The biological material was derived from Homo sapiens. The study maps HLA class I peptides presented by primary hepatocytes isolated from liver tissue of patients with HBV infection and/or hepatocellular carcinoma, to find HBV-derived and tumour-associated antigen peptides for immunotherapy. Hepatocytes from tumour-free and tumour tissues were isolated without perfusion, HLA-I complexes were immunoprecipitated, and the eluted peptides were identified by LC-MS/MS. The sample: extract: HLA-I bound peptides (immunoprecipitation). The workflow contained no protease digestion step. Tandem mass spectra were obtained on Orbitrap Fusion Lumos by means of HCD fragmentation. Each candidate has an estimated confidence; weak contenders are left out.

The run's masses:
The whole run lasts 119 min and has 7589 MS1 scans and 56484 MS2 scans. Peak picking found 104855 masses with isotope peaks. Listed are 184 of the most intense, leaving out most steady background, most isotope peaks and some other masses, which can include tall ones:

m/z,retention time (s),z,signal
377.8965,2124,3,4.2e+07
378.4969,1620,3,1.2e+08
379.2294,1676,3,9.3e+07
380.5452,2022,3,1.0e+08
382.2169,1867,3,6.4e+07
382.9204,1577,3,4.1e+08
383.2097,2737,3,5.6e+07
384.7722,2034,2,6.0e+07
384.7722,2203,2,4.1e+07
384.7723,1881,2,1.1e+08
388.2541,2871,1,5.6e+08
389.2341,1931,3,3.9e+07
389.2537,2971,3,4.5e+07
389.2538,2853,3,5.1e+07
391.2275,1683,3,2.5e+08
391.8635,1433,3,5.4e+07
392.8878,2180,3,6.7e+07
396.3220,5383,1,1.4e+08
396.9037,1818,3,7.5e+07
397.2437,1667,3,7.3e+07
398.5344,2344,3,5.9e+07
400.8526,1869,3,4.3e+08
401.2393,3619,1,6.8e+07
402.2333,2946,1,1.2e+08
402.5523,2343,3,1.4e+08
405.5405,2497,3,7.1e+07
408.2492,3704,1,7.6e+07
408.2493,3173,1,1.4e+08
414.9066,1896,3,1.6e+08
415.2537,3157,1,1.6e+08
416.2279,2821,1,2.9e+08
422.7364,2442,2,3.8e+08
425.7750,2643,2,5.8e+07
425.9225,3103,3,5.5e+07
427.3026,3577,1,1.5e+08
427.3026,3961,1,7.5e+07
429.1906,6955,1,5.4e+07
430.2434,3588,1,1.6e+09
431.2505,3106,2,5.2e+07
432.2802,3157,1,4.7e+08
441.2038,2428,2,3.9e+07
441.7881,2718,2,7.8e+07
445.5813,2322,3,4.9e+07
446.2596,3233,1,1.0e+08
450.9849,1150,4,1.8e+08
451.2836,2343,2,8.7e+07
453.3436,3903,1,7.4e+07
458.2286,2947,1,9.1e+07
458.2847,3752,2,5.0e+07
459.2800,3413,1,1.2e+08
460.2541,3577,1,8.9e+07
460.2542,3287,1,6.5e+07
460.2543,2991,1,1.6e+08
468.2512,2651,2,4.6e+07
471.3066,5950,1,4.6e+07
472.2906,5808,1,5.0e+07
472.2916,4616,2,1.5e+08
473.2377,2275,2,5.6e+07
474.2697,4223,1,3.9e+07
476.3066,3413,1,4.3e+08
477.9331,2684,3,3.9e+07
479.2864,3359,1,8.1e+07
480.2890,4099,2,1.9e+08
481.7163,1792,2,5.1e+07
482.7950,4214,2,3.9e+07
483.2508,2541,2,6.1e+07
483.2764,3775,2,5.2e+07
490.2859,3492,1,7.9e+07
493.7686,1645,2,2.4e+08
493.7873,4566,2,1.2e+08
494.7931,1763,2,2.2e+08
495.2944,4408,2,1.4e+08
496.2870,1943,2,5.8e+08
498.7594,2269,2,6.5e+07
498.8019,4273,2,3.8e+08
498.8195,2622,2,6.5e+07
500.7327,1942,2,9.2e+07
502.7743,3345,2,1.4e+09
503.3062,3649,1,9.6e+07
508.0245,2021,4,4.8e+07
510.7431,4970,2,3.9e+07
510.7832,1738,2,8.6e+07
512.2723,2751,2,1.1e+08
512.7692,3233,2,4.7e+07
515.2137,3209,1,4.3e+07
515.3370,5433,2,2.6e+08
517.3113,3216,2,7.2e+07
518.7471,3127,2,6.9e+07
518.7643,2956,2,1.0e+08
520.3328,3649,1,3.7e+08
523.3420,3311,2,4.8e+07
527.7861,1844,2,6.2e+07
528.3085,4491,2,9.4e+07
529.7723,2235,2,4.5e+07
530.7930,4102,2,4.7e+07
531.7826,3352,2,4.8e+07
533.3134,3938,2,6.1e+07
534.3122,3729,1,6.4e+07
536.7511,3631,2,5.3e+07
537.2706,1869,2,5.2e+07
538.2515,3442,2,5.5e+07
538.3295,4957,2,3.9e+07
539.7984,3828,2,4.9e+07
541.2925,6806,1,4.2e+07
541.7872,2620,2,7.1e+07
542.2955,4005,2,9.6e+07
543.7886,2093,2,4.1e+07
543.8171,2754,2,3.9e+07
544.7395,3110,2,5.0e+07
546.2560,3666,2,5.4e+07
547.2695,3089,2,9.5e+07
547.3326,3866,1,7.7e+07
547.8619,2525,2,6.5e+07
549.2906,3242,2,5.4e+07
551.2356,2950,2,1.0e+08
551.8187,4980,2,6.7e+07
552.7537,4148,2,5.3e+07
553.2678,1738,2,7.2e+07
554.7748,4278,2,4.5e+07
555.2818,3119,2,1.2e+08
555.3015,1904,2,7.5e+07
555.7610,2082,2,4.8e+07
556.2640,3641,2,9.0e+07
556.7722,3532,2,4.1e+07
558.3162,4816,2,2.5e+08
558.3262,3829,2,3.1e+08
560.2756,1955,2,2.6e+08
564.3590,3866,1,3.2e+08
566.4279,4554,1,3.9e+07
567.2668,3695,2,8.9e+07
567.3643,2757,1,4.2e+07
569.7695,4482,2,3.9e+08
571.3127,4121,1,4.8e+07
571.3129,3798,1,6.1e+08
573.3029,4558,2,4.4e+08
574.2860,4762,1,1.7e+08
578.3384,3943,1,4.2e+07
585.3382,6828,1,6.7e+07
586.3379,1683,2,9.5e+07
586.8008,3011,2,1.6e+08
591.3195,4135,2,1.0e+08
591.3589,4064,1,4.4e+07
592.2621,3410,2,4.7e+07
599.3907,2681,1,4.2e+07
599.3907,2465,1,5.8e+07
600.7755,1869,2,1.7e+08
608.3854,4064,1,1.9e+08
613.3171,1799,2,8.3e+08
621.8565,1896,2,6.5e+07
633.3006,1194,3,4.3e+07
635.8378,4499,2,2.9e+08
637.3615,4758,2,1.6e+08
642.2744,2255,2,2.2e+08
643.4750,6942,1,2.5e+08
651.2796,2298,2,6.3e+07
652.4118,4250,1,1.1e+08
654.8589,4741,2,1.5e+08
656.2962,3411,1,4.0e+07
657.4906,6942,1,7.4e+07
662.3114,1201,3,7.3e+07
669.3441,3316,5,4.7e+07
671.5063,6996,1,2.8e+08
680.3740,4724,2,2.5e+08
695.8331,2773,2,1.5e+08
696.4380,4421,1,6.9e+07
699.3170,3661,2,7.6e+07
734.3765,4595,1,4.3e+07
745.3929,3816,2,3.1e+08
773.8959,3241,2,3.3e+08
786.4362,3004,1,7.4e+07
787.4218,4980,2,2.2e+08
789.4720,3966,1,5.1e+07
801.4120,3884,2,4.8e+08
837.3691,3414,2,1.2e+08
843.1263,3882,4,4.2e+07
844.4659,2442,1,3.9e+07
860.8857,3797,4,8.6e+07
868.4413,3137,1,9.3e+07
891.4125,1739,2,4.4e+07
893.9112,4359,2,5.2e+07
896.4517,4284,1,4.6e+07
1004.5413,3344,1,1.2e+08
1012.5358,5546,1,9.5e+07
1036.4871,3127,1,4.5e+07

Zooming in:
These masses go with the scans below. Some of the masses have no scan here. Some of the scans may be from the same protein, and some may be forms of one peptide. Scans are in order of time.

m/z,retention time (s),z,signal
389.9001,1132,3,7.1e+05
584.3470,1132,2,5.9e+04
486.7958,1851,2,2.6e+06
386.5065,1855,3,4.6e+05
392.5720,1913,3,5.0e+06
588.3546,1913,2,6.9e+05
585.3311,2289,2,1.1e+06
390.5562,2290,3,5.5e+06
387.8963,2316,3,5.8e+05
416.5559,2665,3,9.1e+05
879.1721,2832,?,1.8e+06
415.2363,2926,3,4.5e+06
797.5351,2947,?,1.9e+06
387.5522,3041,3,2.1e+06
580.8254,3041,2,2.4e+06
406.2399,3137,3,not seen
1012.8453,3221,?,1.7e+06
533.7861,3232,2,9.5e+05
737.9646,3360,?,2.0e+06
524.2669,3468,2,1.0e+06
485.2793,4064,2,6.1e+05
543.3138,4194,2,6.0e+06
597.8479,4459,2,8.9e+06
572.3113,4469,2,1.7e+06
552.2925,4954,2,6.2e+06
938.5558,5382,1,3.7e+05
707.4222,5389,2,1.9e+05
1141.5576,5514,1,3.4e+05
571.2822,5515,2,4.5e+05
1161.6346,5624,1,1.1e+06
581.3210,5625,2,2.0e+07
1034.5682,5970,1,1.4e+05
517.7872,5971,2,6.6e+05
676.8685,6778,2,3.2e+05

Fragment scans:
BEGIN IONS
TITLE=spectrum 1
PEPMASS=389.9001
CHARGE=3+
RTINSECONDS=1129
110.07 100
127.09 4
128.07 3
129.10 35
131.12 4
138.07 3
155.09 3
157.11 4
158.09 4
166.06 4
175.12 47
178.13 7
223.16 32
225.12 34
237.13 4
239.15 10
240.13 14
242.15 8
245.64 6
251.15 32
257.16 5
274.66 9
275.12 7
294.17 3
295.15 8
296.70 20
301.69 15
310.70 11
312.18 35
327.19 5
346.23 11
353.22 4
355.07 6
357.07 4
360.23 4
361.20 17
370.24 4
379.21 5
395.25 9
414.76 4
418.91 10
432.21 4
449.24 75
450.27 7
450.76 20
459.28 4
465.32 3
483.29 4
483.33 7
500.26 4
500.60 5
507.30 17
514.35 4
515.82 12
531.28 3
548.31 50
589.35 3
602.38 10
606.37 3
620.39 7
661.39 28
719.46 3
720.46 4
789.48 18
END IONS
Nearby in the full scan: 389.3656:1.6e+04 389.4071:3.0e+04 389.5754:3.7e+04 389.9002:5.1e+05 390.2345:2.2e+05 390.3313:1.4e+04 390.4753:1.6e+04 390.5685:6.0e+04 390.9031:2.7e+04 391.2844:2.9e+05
Candidate: HLQKLVHHR - 0.99
From: Integrator complex subunit 5 (INTS5, Q6P9B9)
Assignments: y1 at 175.12, y2 at 312.18, y3 at 449.24, y3 2+ at 225.12, y4 at 548.31, y4 2+ at 274.66, y5 at 661.39, y6 at 789.48, y6 2+ at 395.25, y7 2+ at 459.28, y8 2+ at 515.82, b2 at 251.15, b3 at 379.21, b4 at 507.30, b5 at 620.39, b5 2+ at 310.70, b6 at 719.46, b6 2+ at 360.23, y1-H2O at 157.11, y1-NH3 at 158.09, y2-H2O at 294.17, y2-NH3 at 295.15, y3-NH3 at 432.21, y4-NH3 at 531.28, y7-NH3 2+ at 450.76, b3-H2O at 361.20, b4-NH3 2+ at 245.64, b5-H2O at 602.38, b5-H2O 2+ at 301.69, a2 at 223.16, int(VH) at 237.13, int(LQ) at 242.15, int(QK) at 257.16, int(HH) at 275.12, int(LQK) at 370.24, int(LQKL) at 483.33, imm H at 110.07

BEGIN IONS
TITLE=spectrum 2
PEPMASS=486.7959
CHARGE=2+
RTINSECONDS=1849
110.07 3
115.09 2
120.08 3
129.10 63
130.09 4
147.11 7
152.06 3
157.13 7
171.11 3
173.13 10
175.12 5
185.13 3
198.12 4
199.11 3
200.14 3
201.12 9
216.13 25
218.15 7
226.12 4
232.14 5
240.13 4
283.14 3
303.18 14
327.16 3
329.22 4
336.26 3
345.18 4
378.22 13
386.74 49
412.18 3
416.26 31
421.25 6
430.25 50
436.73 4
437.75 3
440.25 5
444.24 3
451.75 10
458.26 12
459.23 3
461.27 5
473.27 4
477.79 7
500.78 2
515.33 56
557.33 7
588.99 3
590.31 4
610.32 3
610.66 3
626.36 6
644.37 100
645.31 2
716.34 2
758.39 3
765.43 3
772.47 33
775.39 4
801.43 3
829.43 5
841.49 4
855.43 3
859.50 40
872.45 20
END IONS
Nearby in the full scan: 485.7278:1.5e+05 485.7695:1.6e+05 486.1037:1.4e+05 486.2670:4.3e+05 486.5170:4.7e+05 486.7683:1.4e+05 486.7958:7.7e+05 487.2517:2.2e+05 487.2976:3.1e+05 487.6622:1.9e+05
Candidate: ISKEVLAGR - 0.99
From: Heterogeneous nuclear ribonucleoprotein U (HNRNPU, Q00839)
Assignments: y1 at 175.12, y2 at 232.14, y3 at 303.18, y4 at 416.26, y5 at 515.33, y6 at 644.37, y7 at 772.47, y7 2+ at 386.74, y8 at 859.50, y8 2+ at 430.25, b2 at 201.12, b3 at 329.22, b4 at 458.26, b5 at 557.33, y6-H2O at 626.36, y7-NH3 2+ at 378.22, y8-H2O at 841.49, y8-H2O 2+ at 421.25, b4-H2O at 440.25, a2 at 173.13, prec-H2O 2+ at 477.79, int(LA-CO) at 157.13, int(LA) at 185.13, int(SK-H2O) at 198.12, int(SK) at 216.13, int(SKE-H2O) at 327.16, int(SKE) at 345.18, int(SKEV) at 444.24

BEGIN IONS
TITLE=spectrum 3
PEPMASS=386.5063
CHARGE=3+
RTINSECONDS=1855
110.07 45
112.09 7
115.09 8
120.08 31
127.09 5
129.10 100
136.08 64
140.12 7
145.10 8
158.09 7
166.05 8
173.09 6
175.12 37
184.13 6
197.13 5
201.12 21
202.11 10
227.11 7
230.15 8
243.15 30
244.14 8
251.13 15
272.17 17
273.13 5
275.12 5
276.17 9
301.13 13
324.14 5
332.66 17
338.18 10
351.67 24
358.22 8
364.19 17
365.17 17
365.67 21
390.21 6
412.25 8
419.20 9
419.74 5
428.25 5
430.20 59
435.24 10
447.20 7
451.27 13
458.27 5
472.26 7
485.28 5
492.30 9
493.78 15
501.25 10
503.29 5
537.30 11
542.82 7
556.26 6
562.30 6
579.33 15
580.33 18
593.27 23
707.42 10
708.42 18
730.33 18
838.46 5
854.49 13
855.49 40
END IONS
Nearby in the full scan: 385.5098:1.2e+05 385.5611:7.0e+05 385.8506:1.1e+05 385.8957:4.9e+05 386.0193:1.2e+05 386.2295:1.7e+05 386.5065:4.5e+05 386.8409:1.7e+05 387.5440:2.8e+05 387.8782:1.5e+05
Candidate: SRADYHYVM[Oxidation] - 0.99
From: Protein prune homolog 2 (PRUNE2, Q8WUY3)
Assignments: y1 at 166.05, b2 at 244.14, b3 2+ at 158.09, b4 at 430.20, b5 at 593.27, b6 at 730.33, b6 2+ at 365.67, b7 2+ at 447.20, y2-CH4SO at 201.12, y3-CH4SO at 364.19, y4-CH4SO at 501.25, b2-NH3 at 227.11, prec-CH4SO 3+ at 365.17, imm H at 110.07, imm R-NH3 at 112.09, imm Y at 136.08
Probably co-isolated: ATKFKQLYR/3 at m/z 385.56, with b2 at 173.09, y1 at 175.12, y2 at 338.18, y3 at 451.27, y4 at 579.33, y5 at 707.42, y6 at 854.49

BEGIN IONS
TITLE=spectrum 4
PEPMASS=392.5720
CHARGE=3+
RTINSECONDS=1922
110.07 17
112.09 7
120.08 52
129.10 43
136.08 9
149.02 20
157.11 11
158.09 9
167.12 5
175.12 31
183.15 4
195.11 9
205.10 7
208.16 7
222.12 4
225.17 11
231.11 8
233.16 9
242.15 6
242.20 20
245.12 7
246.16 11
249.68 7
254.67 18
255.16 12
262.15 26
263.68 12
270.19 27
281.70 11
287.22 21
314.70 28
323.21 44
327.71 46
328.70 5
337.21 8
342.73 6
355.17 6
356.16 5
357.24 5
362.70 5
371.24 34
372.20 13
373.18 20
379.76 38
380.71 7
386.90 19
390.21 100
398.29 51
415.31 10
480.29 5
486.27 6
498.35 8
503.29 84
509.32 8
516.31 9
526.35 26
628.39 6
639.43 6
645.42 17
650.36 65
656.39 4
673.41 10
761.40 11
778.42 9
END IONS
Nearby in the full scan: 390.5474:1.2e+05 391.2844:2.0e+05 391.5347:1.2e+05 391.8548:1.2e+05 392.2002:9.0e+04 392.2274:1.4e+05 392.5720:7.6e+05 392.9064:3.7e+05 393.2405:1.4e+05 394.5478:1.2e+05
Candidate: RIKQFLQSR - 0.99
From: Signal transducer and activator of transcription 3 (STAT3, P40763)
Assignments: y1 at 175.12, y2 at 262.15, y3 at 390.21, y4 at 503.29, y5 at 650.36, y6 at 778.42, b2 at 270.19, b3 at 398.29, b4 at 526.35, b4 2+ at 263.68, b5 at 673.41, b5 2+ at 337.21, y1-H2O at 157.11, y1-NH3 at 158.09, y2-NH3 at 245.12, y3-H2O at 372.20, y3-NH3 at 373.18, y4-NH3 at 486.27, y6-NH3 at 761.40, y6-H2O 2+ at 380.71, b4-NH3 at 509.32, b4-H2O 2+ at 254.67, b4-NH3 2+ at 255.16, b5-NH3 at 656.39, b5-NH3 2+ at 328.70, a2 at 242.20, a4 at 498.35, a5 at 645.42, prec-NH3 3+ at 386.90, int(LQ) at 242.15, imm R-NH3 at 112.09, imm F at 120.08

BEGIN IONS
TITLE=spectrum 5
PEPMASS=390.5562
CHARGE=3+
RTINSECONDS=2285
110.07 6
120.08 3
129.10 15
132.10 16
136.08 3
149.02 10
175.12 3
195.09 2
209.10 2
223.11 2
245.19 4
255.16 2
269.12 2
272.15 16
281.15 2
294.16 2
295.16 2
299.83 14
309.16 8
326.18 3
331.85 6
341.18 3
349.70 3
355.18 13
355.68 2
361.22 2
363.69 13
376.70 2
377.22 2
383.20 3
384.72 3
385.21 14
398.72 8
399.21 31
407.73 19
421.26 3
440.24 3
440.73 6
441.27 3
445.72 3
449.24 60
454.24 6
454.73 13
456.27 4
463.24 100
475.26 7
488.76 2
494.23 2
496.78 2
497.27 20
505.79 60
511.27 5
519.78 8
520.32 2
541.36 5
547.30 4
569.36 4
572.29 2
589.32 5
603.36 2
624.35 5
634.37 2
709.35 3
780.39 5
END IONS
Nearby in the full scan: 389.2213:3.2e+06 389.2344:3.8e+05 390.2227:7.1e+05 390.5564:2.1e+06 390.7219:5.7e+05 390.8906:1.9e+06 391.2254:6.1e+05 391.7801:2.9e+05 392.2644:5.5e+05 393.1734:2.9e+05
Candidate: ERFRHAQLL - 0.99
From: N-acylglucosamine 2-epimerase (RENBP, P51606)
Assignments: y1 at 132.10, y2 at 245.19, b4 at 589.32, b4 2+ at 295.16, b5 2+ at 363.69, b6 2+ at 399.21, b7 2+ at 463.24, b8 2+ at 519.78, b2-NH3 at 269.12, b4-NH3 at 572.29, b5-NH3 at 709.35, b5-NH3 2+ at 355.18, b6-NH3 at 780.39, b7-H2O 2+ at 454.24, b7-NH3 2+ at 454.73, b8-NH3 2+ at 511.27, int(HA) at 209.10, imm H at 110.07, imm F at 120.08

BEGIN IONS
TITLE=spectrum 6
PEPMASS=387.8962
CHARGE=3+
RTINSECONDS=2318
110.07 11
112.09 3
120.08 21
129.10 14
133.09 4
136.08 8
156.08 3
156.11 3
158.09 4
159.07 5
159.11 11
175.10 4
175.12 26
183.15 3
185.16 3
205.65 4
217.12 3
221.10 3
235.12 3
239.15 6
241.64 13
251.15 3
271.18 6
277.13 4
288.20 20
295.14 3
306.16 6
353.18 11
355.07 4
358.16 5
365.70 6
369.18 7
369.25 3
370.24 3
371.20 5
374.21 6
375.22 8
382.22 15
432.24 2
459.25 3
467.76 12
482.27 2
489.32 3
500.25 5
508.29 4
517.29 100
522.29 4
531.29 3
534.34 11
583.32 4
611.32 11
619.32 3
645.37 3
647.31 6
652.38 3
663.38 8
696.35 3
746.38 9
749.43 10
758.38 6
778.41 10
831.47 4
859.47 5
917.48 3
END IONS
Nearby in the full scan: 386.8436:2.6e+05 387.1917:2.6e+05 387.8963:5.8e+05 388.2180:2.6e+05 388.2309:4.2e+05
Candidate: KVRDEFVIR - 0.99
From: Sulfotransferase 2A1 (SULT2A1, Q06520)
Assignments: y1 at 175.12, y2 at 288.20, y4 at 534.34, y5 at 663.38, y6 at 778.41, y7 2+ at 467.76, y8 2+ at 517.29, y1-NH3 at 158.09, y2-NH3 at 271.18, y5-H2O at 645.37, y7-NH3 at 917.48, y7-NH3 2+ at 459.25, y8-H2O 2+ at 508.29, b4-NH3 at 482.27, b4-NH3 2+ at 241.64, b5-NH3 at 611.32, b5-NH3 2+ at 306.16, b6-NH3 at 758.38, prec-NH3 3+ at 382.22, int(VRD) at 371.20, int(VRDE) at 500.25, imm R-NH3 at 112.09, imm F at 120.08

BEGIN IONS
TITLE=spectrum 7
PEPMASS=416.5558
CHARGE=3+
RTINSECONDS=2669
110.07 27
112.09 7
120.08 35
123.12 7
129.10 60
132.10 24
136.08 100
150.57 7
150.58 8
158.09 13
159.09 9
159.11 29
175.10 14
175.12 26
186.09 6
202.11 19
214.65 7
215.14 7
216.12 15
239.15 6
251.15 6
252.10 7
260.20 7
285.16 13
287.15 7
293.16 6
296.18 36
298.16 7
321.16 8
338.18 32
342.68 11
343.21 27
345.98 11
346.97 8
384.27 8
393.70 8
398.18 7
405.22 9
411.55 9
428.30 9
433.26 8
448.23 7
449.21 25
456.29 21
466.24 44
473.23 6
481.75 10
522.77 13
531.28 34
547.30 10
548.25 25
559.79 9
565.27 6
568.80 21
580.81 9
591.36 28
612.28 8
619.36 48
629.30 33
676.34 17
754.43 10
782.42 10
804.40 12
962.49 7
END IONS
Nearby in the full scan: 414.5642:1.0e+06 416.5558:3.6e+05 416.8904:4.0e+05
Candidate: SVRIYYQYR - 0.99
From: Phosphorylase b kinase gamma catalytic chain, skeletal muscle/heart isoform (PHKG1, Q16816)
Assignments: y1 at 175.12, y2 at 338.18, y3 at 466.24, y4 at 629.30, y7 2+ at 531.28, y8 2+ at 580.81, b3 at 343.21, b4 at 456.29, b5 at 619.36, b6 at 782.42, y1-NH3 at 158.09, y2-NH3 at 321.16, y3-H2O at 448.23, y3-NH3 at 449.21, y4-NH3 at 612.28, y7-NH3 2+ at 522.77, a2 at 159.11, a4 at 428.30, a5 at 591.36, a6 at 754.43, int(RIY) at 433.26, imm R-NH3 at 112.09, imm Y at 136.08

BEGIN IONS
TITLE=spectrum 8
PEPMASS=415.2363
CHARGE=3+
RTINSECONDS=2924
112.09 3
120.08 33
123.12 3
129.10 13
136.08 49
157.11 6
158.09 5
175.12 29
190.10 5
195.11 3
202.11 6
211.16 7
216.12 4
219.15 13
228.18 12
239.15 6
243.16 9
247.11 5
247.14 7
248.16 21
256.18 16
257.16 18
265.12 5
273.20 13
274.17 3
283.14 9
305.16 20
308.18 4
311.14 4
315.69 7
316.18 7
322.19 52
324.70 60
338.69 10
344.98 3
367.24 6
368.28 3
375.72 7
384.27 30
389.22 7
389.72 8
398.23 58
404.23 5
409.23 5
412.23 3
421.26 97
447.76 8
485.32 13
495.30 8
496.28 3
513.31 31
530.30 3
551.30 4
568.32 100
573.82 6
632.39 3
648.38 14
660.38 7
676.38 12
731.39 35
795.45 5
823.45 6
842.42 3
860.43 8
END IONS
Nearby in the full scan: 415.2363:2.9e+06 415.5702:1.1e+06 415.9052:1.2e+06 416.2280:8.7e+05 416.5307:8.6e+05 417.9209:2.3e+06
Candidate: RVKEYFVFR - 0.99
From: Tumor protein p63-regulated gene 1-like protein (TPRG1L, Q5T0D9)
Assignments: y1 at 175.12, y2 at 322.19, y3 at 421.26, y4 at 568.32, y5 at 731.39, y6 at 860.43, b2 at 256.18, b3 at 384.27, b4 at 513.31, b4 2+ at 257.16, b5 at 676.38, b5 2+ at 338.69, b6 at 823.45, b6 2+ at 412.23, y1-H2O at 157.11, y1-NH3 at 158.09, y2-NH3 at 305.16, y3-NH3 at 404.23, y4-NH3 at 551.30, y6-H2O at 842.42, b2-NH3 at 239.15, b2-NH3 2+ at 120.08, b3-NH3 at 367.24, b4-H2O at 495.30, b4-NH3 at 496.28, b4-H2O 2+ at 248.16, a2 at 228.18, a4 at 485.32, a5 at 648.38, a6 at 795.45, prec-H2O 3+ at 409.23, int(FV-CO) at 219.15, int(FV) at 247.14, int(YF-CO) at 283.14, int(YF) at 311.14, imm R-NH3 at 112.09, imm Y at 136.08

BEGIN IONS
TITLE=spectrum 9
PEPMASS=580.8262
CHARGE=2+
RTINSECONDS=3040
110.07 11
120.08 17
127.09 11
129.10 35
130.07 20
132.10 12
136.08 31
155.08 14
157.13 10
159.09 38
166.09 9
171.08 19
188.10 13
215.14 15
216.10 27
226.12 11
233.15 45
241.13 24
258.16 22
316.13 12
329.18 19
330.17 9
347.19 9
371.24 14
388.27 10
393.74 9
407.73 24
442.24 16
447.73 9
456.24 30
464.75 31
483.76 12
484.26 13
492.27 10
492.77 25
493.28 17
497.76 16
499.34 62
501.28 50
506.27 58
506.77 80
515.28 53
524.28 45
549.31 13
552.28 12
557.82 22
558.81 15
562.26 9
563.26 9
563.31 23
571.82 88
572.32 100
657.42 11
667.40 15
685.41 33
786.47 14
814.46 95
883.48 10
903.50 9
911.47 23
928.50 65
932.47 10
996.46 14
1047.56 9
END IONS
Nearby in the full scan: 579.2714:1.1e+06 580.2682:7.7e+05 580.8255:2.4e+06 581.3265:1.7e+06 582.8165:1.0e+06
Candidate: TRLKWENTL - 0.99
From: Nostrin (NOSTRIN, Q8IVI9)
Assignments: y1 at 132.10, y2 at 233.15, y3 at 347.19, y7 at 903.50, b2 at 258.16, b3 at 371.24, b4 at 499.34, b5 at 685.41, b6 at 814.46, b6 2+ at 407.73, b7 at 928.50, b7 2+ at 464.75, b8 2+ at 515.28, y2-H2O at 215.14, y3-H2O at 329.18, y3-NH3 at 330.17, b2-NH3 at 241.13, b5-H2O at 667.40, b7-NH3 at 911.47, b7-NH3 2+ at 456.24, b8-H2O 2+ at 506.27, b8-NH3 2+ at 506.77, a5 at 657.42, a6 at 786.47, prec-H2O 2+ at 571.82, prec-NH3 2+ at 572.32, int(NT-CO) at 188.10, int(NT) at 216.10, int(WE) at 316.13, imm W at 159.09

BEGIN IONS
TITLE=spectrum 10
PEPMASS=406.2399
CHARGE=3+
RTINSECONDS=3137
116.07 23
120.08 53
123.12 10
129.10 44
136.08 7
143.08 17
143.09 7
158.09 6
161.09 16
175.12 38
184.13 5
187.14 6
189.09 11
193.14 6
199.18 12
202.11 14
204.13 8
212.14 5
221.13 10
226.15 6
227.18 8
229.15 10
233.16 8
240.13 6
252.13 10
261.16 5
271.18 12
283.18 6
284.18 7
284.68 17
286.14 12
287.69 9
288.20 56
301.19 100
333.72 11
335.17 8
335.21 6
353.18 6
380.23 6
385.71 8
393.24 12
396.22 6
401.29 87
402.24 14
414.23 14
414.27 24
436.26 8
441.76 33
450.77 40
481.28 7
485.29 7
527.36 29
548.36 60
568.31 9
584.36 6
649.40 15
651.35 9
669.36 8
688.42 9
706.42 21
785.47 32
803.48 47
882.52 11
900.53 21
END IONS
Candidate: STKPPGTFLLR - 0.99
From: Signal transducer and activator of transcription 3 (STAT3, P40763)
Assignments: y1 at 175.12, y2 at 288.20, y3 at 401.29, y4 at 548.36, y5 at 649.40, y6 at 706.42, y7 at 803.48, y7 2+ at 402.24, y8 at 900.53, y8 2+ at 450.77, b2 at 189.09, b4 at 414.23, b6 at 568.31, b7 at 669.36, y1-NH3 at 158.09, y2-NH3 at 271.18, y6-H2O at 688.42, y7-H2O at 785.47, y7-H2O 2+ at 393.24, y8-H2O at 882.52, y8-H2O 2+ at 441.76, b4-H2O at 396.22, b7-H2O at 651.35, a2 at 161.09, int(LL-CO) at 199.18, int(KP) at 226.15, int(LL) at 227.18, int(FL-CO) at 233.16, int(PPG) at 252.13, int(FL) at 261.16, int(PPGT) at 353.18, int(KPPG) at 380.23, imm F at 120.08

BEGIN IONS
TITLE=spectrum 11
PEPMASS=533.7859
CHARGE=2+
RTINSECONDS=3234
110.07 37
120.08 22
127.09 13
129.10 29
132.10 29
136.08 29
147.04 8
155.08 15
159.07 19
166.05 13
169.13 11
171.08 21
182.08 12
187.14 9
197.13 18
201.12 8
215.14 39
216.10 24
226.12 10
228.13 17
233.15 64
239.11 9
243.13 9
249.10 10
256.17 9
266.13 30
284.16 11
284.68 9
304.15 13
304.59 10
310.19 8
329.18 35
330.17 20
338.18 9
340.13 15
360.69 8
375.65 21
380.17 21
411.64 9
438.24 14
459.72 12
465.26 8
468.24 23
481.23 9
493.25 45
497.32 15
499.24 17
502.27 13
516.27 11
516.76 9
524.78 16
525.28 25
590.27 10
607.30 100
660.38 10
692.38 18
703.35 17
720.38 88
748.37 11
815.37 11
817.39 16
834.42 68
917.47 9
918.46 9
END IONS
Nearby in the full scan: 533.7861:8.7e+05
Candidate: HQNLNLNTL - 0.99
From: Cytochrome P450 2B6 (CYP2B6, P20813)
Assignments: y1 at 132.10, y2 at 233.15, b2 at 266.13, b3 at 380.17, b4 at 493.25, b5 at 607.30, b5 2+ at 304.15, b6 at 720.38, b6 2+ at 360.69, b7 at 834.42, b8 2+ at 468.24, y2-H2O at 215.14, y3-H2O at 329.18, y3-NH3 at 330.17, b2-NH3 at 249.10, b5-NH3 at 590.27, b6-NH3 at 703.35, b7-NH3 at 817.39, b8-NH3 2+ at 459.72, a4 at 465.26, a6 at 692.38, prec-H2O 2+ at 524.78, prec-NH3 2+ at 525.28, int(NT) at 216.10, int(NL) at 228.13, imm H at 110.07

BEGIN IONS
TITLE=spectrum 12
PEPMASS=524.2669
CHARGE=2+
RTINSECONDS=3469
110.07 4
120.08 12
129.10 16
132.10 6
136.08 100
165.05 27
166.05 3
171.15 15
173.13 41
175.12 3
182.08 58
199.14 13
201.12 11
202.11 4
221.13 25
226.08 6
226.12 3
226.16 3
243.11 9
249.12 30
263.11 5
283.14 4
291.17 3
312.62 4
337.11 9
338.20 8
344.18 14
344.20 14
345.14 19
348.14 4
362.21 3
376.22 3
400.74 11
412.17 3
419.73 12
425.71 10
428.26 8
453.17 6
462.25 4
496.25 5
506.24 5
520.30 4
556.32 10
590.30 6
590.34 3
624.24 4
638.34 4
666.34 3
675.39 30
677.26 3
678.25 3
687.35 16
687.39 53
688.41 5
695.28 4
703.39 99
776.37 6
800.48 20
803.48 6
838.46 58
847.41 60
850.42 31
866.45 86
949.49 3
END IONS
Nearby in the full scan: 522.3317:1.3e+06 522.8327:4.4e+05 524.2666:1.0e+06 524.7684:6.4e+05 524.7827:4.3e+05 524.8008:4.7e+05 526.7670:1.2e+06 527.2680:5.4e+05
Candidate: SLARAGFYY - 0.99
From: Baculoviral IAP repeat-containing protein 2 (BIRC2, Q13490) (or a close relative)
Assignments: y1 at 182.08, y2 at 345.14, y6 at 776.37, y7 at 847.41, b2 at 201.12, b4 at 428.26, b6 at 556.32, b7 at 703.39, b8 at 866.45, a2 at 173.13, a7 at 675.39, a8 at 838.46, imm F at 120.08, imm Y at 136.08

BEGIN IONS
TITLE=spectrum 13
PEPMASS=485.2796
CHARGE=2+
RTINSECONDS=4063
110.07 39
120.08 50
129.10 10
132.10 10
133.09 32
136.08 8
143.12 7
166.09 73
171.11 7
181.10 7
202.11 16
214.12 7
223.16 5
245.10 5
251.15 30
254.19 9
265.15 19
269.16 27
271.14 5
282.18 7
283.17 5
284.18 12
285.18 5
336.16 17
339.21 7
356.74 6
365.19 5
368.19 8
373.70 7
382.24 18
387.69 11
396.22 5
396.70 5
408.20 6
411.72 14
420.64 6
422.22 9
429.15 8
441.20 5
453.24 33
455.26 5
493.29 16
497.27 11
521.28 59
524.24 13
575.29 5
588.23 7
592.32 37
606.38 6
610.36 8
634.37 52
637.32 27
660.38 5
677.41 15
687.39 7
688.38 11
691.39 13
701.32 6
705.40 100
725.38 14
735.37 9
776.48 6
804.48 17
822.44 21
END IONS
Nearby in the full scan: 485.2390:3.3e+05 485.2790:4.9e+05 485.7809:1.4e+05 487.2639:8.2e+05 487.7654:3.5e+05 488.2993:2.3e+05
Candidate: IHNGVIAVF - 0.99
From: Proline-rich protein 5 (PRR5, P85299)
Assignments: y1 at 166.09, y2 at 265.15, b2 at 251.15, b3 at 365.19, b4 at 422.22, b5 at 521.28, b6 at 634.37, b7 at 705.40, b8 at 804.48, b7-H2O at 687.39, b7-NH3 at 688.38, a2 at 223.16, a5 at 493.29, a7 at 677.41, a8 at 776.48, int(AV-CO) at 143.12, int(AV) at 171.11, int(NGV) at 271.14, int(HNGV) at 408.20, imm H at 110.07, imm F at 120.08

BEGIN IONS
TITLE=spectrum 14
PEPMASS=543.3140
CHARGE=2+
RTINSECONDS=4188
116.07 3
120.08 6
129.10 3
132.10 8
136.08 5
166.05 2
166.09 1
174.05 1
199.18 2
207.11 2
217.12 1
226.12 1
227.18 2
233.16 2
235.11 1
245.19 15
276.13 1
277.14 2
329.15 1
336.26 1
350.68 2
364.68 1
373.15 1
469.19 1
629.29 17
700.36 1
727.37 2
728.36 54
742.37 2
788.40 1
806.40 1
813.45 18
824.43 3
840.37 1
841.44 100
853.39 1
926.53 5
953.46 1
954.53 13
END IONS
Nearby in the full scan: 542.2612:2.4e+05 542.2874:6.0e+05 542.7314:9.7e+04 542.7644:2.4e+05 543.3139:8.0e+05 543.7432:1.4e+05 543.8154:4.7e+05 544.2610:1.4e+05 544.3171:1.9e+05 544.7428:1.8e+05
Candidate: IRDEDVIIL - 0.99
From: Sulfotransferase 2A1 (SULT2A1, Q06520)
Assignments: y1 at 132.10, y2 at 245.19, b5 at 629.29, b6 at 728.36, b6 2+ at 364.68, b7 at 841.44, b8 at 954.53, y2-H2O at 227.18, a6 at 700.36, a7 at 813.45, a8 at 926.53

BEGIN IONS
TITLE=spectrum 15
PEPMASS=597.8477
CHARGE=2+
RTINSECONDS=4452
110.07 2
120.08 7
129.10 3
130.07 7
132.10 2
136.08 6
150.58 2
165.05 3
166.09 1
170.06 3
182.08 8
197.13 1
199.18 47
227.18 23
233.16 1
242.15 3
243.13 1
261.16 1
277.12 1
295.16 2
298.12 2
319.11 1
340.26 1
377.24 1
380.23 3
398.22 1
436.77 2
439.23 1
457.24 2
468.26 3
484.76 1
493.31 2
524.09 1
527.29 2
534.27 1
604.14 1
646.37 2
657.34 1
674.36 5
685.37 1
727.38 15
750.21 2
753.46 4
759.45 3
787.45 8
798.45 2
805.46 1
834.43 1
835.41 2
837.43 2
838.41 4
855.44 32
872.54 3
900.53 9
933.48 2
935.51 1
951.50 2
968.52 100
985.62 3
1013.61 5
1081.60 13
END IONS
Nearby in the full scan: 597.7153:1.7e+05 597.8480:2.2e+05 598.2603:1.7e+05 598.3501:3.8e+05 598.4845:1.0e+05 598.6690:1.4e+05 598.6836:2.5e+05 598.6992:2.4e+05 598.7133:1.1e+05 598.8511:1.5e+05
Candidate: IILQERFLY - 0.99
From: Microsomal triglyceride transfer protein large subunit (MTTP, P55157)
Assignments: y1 at 182.08, y2 at 295.16, y5 at 727.38, y6 at 855.44, y7 at 968.52, y7 2+ at 484.76, y8 at 1081.60, b2 at 227.18, b3 at 340.26, b6 at 753.46, b6 2+ at 377.24, b7 at 900.53, b8 at 1013.61, y6-H2O at 837.43, y6-NH3 at 838.41, y7-NH3 at 951.50, a2 at 199.18, a7 at 872.54, a8 at 985.62, int(FL-CO) at 233.16, int(LQ) at 242.15, int(FL) at 261.16, int(LQER) at 527.29, imm F at 120.08, imm Y at 136.08

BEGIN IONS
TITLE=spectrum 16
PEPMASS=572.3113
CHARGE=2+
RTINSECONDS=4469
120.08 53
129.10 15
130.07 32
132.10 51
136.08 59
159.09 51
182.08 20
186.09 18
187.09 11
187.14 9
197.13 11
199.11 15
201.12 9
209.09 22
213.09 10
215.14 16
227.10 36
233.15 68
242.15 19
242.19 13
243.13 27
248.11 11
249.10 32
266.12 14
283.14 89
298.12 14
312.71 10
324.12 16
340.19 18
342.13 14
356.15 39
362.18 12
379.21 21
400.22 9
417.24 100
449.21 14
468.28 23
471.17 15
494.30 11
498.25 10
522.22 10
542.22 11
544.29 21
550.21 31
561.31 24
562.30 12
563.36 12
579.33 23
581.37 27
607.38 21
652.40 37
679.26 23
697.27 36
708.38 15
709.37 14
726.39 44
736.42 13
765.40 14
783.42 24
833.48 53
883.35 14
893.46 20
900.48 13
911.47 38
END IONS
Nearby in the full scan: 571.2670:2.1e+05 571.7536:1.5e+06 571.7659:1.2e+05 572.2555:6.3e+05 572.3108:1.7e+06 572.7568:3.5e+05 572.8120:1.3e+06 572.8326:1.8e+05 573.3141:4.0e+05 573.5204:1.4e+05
Candidate: QHISLFGQTL - 0.99
From: Nostrin (NOSTRIN, Q8IVI9)
Assignments: y1 at 132.10, y2 at 233.15, b2 at 266.12, b3 at 379.21, b5 at 579.33, b6 at 726.39, b7 at 783.42, b8 at 911.47, y2-H2O at 215.14, y4-H2O at 400.22, b2-H2O at 248.11, b2-NH3 at 249.10, b3-NH3 at 362.18, b4-NH3 at 449.21, b5-H2O at 561.31, b5-NH3 at 562.30, b6-H2O at 708.38, b6-NH3 at 709.37, b8-H2O at 893.46, b9-NH3 2+ at 498.25, imm F at 120.08

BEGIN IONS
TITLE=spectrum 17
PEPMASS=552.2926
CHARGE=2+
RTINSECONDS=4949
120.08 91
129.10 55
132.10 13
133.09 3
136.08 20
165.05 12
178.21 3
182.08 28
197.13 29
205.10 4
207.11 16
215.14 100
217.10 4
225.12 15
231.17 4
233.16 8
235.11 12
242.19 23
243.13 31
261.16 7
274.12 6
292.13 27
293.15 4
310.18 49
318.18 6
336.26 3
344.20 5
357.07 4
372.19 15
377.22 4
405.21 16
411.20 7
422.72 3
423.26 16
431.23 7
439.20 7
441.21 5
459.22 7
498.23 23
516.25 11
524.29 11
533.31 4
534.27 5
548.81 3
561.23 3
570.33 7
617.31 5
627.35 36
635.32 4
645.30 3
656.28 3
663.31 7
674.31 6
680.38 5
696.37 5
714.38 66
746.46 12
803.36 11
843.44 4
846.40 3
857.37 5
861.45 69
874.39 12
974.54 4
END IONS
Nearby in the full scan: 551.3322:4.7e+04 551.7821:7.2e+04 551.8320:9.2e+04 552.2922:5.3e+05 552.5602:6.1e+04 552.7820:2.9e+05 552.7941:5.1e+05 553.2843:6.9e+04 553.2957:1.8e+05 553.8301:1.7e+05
Candidate: ELFSGFLKY - 0.99
From: Cytochrome P450 2B6 (CYP2B6, P20813)
Assignments: y1 at 182.08, y2 at 310.18, y3 at 423.26, y4 at 570.33, y5 at 627.35, y6 at 714.38, y7 at 861.45, y7 2+ at 431.23, y8 at 974.54, b2 at 243.13, y2-NH3 at 293.15, y6-H2O at 696.37, y7-H2O at 843.44, b2-H2O at 225.12, b3-H2O at 372.19, b4-H2O at 459.22, b5-H2O at 516.25, b6-H2O at 663.31, a2 at 215.14, int(GF) at 205.10, int(FS-CO) at 207.11, int(FS-H2O) at 217.10, int(LF-CO) at 233.16, int(FS) at 235.11, int(LK) at 242.19, int(LF) at 261.16, int(FSG-H2O) at 274.12, int(FSG) at 292.13, int(GFL) at 318.18, int(LFSG) at 405.21, int(FSGF) at 439.20, imm F at 120.08, imm Y at 136.08

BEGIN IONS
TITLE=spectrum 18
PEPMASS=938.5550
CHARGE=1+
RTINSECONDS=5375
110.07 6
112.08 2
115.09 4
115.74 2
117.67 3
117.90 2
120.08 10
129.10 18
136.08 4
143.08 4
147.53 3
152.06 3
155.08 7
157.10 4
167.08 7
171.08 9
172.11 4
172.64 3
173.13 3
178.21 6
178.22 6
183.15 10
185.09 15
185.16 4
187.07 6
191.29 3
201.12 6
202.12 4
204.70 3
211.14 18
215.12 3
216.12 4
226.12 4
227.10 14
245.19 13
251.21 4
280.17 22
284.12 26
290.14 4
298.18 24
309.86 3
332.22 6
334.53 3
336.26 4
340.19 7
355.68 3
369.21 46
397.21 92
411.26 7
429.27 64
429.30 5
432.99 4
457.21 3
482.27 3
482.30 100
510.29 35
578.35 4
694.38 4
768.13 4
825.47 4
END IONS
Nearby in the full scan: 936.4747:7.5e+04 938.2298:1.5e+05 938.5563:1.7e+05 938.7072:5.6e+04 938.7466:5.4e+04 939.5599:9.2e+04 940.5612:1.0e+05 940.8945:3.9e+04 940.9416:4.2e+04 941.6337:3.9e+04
Candidate: LPEGIPSLL - 0.95
From: Microsomal triglyceride transfer protein large subunit (MTTP, P55157)
Assignments: y2 at 245.19, y3 at 332.22, y4 at 429.27, y8 at 825.47, b2 at 211.14, b3 at 340.19, b4 at 397.21, b5 at 510.29, b7 at 694.38, y4-H2O at 411.26, a2 at 183.15, a4 at 369.21, a5 at 482.30, int(IPS-H2O) at 280.17, int(PEG) at 284.12, int(IPS) at 298.18

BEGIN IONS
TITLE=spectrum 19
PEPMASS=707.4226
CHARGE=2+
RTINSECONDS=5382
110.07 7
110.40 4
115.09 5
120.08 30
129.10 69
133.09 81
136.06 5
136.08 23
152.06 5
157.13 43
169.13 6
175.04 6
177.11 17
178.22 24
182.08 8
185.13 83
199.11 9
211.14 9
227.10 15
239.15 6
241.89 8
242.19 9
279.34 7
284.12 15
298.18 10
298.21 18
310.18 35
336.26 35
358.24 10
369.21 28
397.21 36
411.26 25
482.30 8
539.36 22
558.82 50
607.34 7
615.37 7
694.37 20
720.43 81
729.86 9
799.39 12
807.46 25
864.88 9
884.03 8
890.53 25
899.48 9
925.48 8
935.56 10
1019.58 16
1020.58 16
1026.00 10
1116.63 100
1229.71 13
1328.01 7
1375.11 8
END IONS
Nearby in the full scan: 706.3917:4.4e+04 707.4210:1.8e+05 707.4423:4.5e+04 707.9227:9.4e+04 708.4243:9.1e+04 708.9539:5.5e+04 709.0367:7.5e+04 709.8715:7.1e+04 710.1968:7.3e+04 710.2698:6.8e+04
Candidate: ALLPEGIPSLLKY - 0.99
From: Microsomal triglyceride transfer protein large subunit (MTTP, P55157)
Assignments: y1 at 182.08, y2 at 310.18, y6 at 720.43, y8 at 890.53, y9 at 1019.58, y10 at 1116.63, y10 2+ at 558.82, y11 at 1229.71, b2 at 185.13, b3 at 298.21, a2 at 157.13, int(PE-CO) at 199.11, int(LP) at 211.14, int(PE) at 227.10, int(LK) at 242.19, int(PEG) at 284.12, int(IPS) at 298.18, int(LPEG) at 397.21, int(IPSL) at 411.26, int(PSLLK) at 539.36, imm Y at 136.08, y9 isotope at 1020.58

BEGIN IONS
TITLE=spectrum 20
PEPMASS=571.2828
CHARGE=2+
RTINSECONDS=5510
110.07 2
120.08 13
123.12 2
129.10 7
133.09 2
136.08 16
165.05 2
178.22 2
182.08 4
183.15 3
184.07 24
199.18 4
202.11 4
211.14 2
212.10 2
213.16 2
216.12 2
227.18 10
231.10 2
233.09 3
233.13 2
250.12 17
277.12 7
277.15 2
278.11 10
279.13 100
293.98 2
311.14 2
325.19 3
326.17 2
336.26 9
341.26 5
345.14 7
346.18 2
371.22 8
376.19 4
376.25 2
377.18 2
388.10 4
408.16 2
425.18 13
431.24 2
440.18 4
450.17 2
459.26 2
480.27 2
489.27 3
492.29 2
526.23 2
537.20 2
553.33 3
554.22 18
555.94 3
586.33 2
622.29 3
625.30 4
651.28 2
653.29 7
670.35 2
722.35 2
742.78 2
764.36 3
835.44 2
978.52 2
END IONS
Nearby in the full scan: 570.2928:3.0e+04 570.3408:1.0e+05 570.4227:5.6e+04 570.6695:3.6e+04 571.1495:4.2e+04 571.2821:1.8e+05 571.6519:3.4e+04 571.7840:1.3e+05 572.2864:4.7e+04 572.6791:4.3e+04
Candidate: NYFEVPLPY - 0.99
From: E3 ubiquitin-protein ligase DTX3L (DTX3L, Q8TDB6)
Assignments: y1 at 182.08, y2 at 279.13, y4 at 489.27, b2 at 278.11, b3 at 425.18, b4 at 554.22, b5 at 653.29, b3-NH3 at 408.16, b4-NH3 at 537.20, a2 at 250.12, a4 at 526.23, a5 at 625.30, int(PL-CO) at 183.15, int(PL) at 211.14, int(FE) at 277.12, int(YF) at 311.14, int(EVP) at 326.17, int(FEV) at 376.19, int(YFE) at 440.18, imm F at 120.08, imm Y at 136.08

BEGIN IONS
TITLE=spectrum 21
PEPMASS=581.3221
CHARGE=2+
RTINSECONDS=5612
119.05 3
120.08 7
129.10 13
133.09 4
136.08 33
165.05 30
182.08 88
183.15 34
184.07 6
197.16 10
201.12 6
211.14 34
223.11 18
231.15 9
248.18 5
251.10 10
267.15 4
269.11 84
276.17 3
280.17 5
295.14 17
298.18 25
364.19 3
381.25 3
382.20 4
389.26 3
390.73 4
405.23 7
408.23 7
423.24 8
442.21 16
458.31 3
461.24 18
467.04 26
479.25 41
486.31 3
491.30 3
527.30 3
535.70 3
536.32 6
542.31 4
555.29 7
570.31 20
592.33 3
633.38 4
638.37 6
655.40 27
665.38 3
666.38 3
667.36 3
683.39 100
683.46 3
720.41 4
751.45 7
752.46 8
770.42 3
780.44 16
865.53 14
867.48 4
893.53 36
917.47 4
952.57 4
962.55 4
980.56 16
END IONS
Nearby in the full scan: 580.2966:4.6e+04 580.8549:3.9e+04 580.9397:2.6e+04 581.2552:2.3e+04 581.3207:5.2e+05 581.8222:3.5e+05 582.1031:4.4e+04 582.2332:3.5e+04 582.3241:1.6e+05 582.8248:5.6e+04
Candidate: KFFFIPLSY - 0.99
From: 17-beta-hydroxysteroid dehydrogenase type 6 (HSD17B6, O14756)
Assignments: y1 at 182.08, y2 at 269.11, y3 at 382.20, y4 at 479.25, y5 at 592.33, b2 at 276.17, b3 at 423.24, b4 at 570.31, b5 at 683.39, b6 at 780.44, b6 2+ at 390.73, b7 at 893.53, b8 at 980.56, y2-H2O at 251.10, y3-H2O at 364.19, y4-H2O at 461.24, b3-H2O at 405.23, b5-H2O at 665.38, b8-H2O at 962.55, a2 at 248.18, a4 at 542.31, a5 at 655.40, a7 at 865.53, a8 at 952.57, int(IP-CO) at 183.15, int(LS) at 201.12, int(IP) at 211.14, int(FF-CO) at 267.15, int(PLS-H2O) at 280.17, int(FF) at 295.14, int(PLS) at 298.18, int(FFI) at 408.23, int(FFF) at 442.21, int(FFFI) at 555.29, imm F at 120.08, imm Y at 136.08

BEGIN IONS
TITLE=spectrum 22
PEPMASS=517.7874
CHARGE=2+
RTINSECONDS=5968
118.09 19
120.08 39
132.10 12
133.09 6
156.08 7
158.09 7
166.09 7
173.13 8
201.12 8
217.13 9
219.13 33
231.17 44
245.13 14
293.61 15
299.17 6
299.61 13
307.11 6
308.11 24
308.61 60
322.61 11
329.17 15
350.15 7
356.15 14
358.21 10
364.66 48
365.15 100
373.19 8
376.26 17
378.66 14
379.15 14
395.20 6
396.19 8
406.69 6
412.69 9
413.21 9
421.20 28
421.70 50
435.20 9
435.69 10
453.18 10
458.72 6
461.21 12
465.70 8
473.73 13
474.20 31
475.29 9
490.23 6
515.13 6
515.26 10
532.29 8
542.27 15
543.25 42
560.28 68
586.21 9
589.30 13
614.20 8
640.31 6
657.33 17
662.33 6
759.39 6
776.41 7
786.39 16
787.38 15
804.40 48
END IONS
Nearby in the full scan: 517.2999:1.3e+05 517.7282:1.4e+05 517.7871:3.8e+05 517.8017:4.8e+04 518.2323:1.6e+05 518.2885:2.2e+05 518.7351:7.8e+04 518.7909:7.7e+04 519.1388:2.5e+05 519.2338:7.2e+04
Candidate: QAVNFPFLV - 0.99
From: cAMP-dependent protein kinase catalytic subunit alpha (PRKACA, P17612) (or a close relative)
Assignments: y1 at 118.09, y2 at 231.17, y4 at 475.29, b3 at 299.17, b4 at 413.21, b5 at 560.28, b6 at 657.33, b7 at 804.40, b4-H2O at 395.20, b4-NH3 at 396.19, b5-H2O at 542.27, b5-NH3 at 543.25, b6-NH3 at 640.31, b7-H2O at 786.39, b7-NH3 at 787.38, a5 at 532.29, a7 at 776.41, int(PFL) at 358.21, imm F at 120.08

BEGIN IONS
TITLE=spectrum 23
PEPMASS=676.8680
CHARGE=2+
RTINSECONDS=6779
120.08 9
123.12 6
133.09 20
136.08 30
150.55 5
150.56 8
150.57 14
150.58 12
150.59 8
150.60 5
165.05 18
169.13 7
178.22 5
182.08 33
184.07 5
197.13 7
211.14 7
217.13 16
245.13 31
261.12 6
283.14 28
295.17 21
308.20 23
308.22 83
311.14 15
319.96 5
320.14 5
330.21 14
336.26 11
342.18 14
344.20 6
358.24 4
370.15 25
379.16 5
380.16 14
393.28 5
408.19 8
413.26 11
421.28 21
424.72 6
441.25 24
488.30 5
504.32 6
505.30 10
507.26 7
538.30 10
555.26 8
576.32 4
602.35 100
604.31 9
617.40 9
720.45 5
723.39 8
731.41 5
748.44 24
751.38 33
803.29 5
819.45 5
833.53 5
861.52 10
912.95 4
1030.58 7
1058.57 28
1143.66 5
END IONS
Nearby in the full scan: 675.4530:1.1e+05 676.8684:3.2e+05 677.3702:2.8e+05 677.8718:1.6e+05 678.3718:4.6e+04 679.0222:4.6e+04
Candidate: FYPFPVPPLLY - 0.99
From: Double-stranded RNA-binding protein Staufen homolog 1 (STAU1, O95793)
Assignments: y1 at 182.08, y2 at 295.17, y4 at 505.30, y5 at 602.35, b2 at 311.14, b3 at 408.19, b4 at 555.26, b6 at 751.38, b9 at 1058.57, a2 at 283.14, a6 at 723.39, int(PPL) at 308.20, int(PFP) at 342.18, int(FPV) at 344.20, int(PPLL) at 421.28, int(PFPV) at 441.25, int(PVPPL) at 504.32, int(PFPVP) at 538.30, int(PVPPLL) at 617.40, imm F at 120.08, imm Y at 136.08

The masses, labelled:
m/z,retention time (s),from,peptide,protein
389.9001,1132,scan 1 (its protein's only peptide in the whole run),HLQKLVHHR,INTS5 (rests on one peptide)
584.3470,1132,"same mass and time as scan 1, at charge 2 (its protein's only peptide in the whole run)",HLQKLVHHR,INTS5 (rests on one peptide)
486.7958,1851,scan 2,ISKEVLAGR,HNRNPU
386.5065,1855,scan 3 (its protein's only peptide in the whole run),SRADYHYVM[Oxidation],PRUNE2 (rests on one peptide)
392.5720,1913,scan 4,RIKQFLQSR,STAT3
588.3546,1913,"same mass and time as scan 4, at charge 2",RIKQFLQSR,STAT3
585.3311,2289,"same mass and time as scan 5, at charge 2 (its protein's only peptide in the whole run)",ERFRHAQLL,RENBP (rests on one peptide)
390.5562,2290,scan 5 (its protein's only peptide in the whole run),ERFRHAQLL,RENBP (rests on one peptide)
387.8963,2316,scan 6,KVRDEFVIR,SULT2A1
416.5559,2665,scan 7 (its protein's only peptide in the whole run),SVRIYYQYR,PHKG1 (rests on one peptide)
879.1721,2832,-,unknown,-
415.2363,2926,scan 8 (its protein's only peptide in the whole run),RVKEYFVFR,TPRG1L (rests on one peptide)
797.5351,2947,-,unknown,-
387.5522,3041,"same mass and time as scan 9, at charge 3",TRLKWENTL,NOSTRIN
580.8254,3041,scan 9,TRLKWENTL,NOSTRIN
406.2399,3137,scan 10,STKPPGTFLLR,STAT3
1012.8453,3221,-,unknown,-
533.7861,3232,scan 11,HQNLNLNTL,CYP2B6
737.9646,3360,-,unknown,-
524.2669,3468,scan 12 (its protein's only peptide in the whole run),SLARAGFYY,BIRC2 (or a close relative) (rests on one peptide)
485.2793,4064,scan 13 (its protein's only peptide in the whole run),IHNGVIAVF,PRR5 (rests on one peptide)
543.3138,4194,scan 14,IRDEDVIIL,SULT2A1
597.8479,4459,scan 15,IILQERFLY,MTTP
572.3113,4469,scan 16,QHISLFGQTL,NOSTRIN
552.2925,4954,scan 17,ELFSGFLKY,CYP2B6
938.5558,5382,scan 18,LPEGIPSLL,MTTP
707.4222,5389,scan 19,ALLPEGIPSLLKY,MTTP
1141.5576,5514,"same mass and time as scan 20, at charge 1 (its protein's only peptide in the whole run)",NYFEVPLPY,DTX3L (rests on one peptide)
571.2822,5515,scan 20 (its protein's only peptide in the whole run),NYFEVPLPY,DTX3L (rests on one peptide)
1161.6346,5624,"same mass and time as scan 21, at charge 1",KFFFIPLSY,HSD17B6
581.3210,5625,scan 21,KFFFIPLSY,HSD17B6
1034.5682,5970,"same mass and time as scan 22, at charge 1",QAVNFPFLV,PRKACA (or a close relative)
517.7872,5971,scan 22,QAVNFPFLV,PRKACA (or a close relative)
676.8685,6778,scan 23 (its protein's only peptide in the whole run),FYPFPVPPLLY,STAU1 (rests on one peptide)

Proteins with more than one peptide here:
- Scans 4 and 10: 2 peptides of Signal transducer and activator of transcription 3 (STAT3, P40763). These scans cover residues 85-93 and 599-609 of its 770 residues.
- Scans 6 and 14: 2 peptides of Sulfotransferase 2A1 (SULT2A1, Q06520). These scans cover residues 25-40 of its 285 residues.
- Scans 9 and 16: 2 peptides of Nostrin (NOSTRIN, Q8IVI9). These scans cover residues 197-205 and 232-241 of its 506 residues.
- Scans 11 and 17: 2 peptides of Cytochrome P450 2B6 (CYP2B6, P20813). These scans cover residues 218-226 and 285-293 of its 491 residues.
- Scans 15, 18 and 19: 3 peptides of Microsomal triglyceride transfer protein large subunit (MTTP, P55157). These scans cover residues 387-395 and 480-492 of its 894 residues.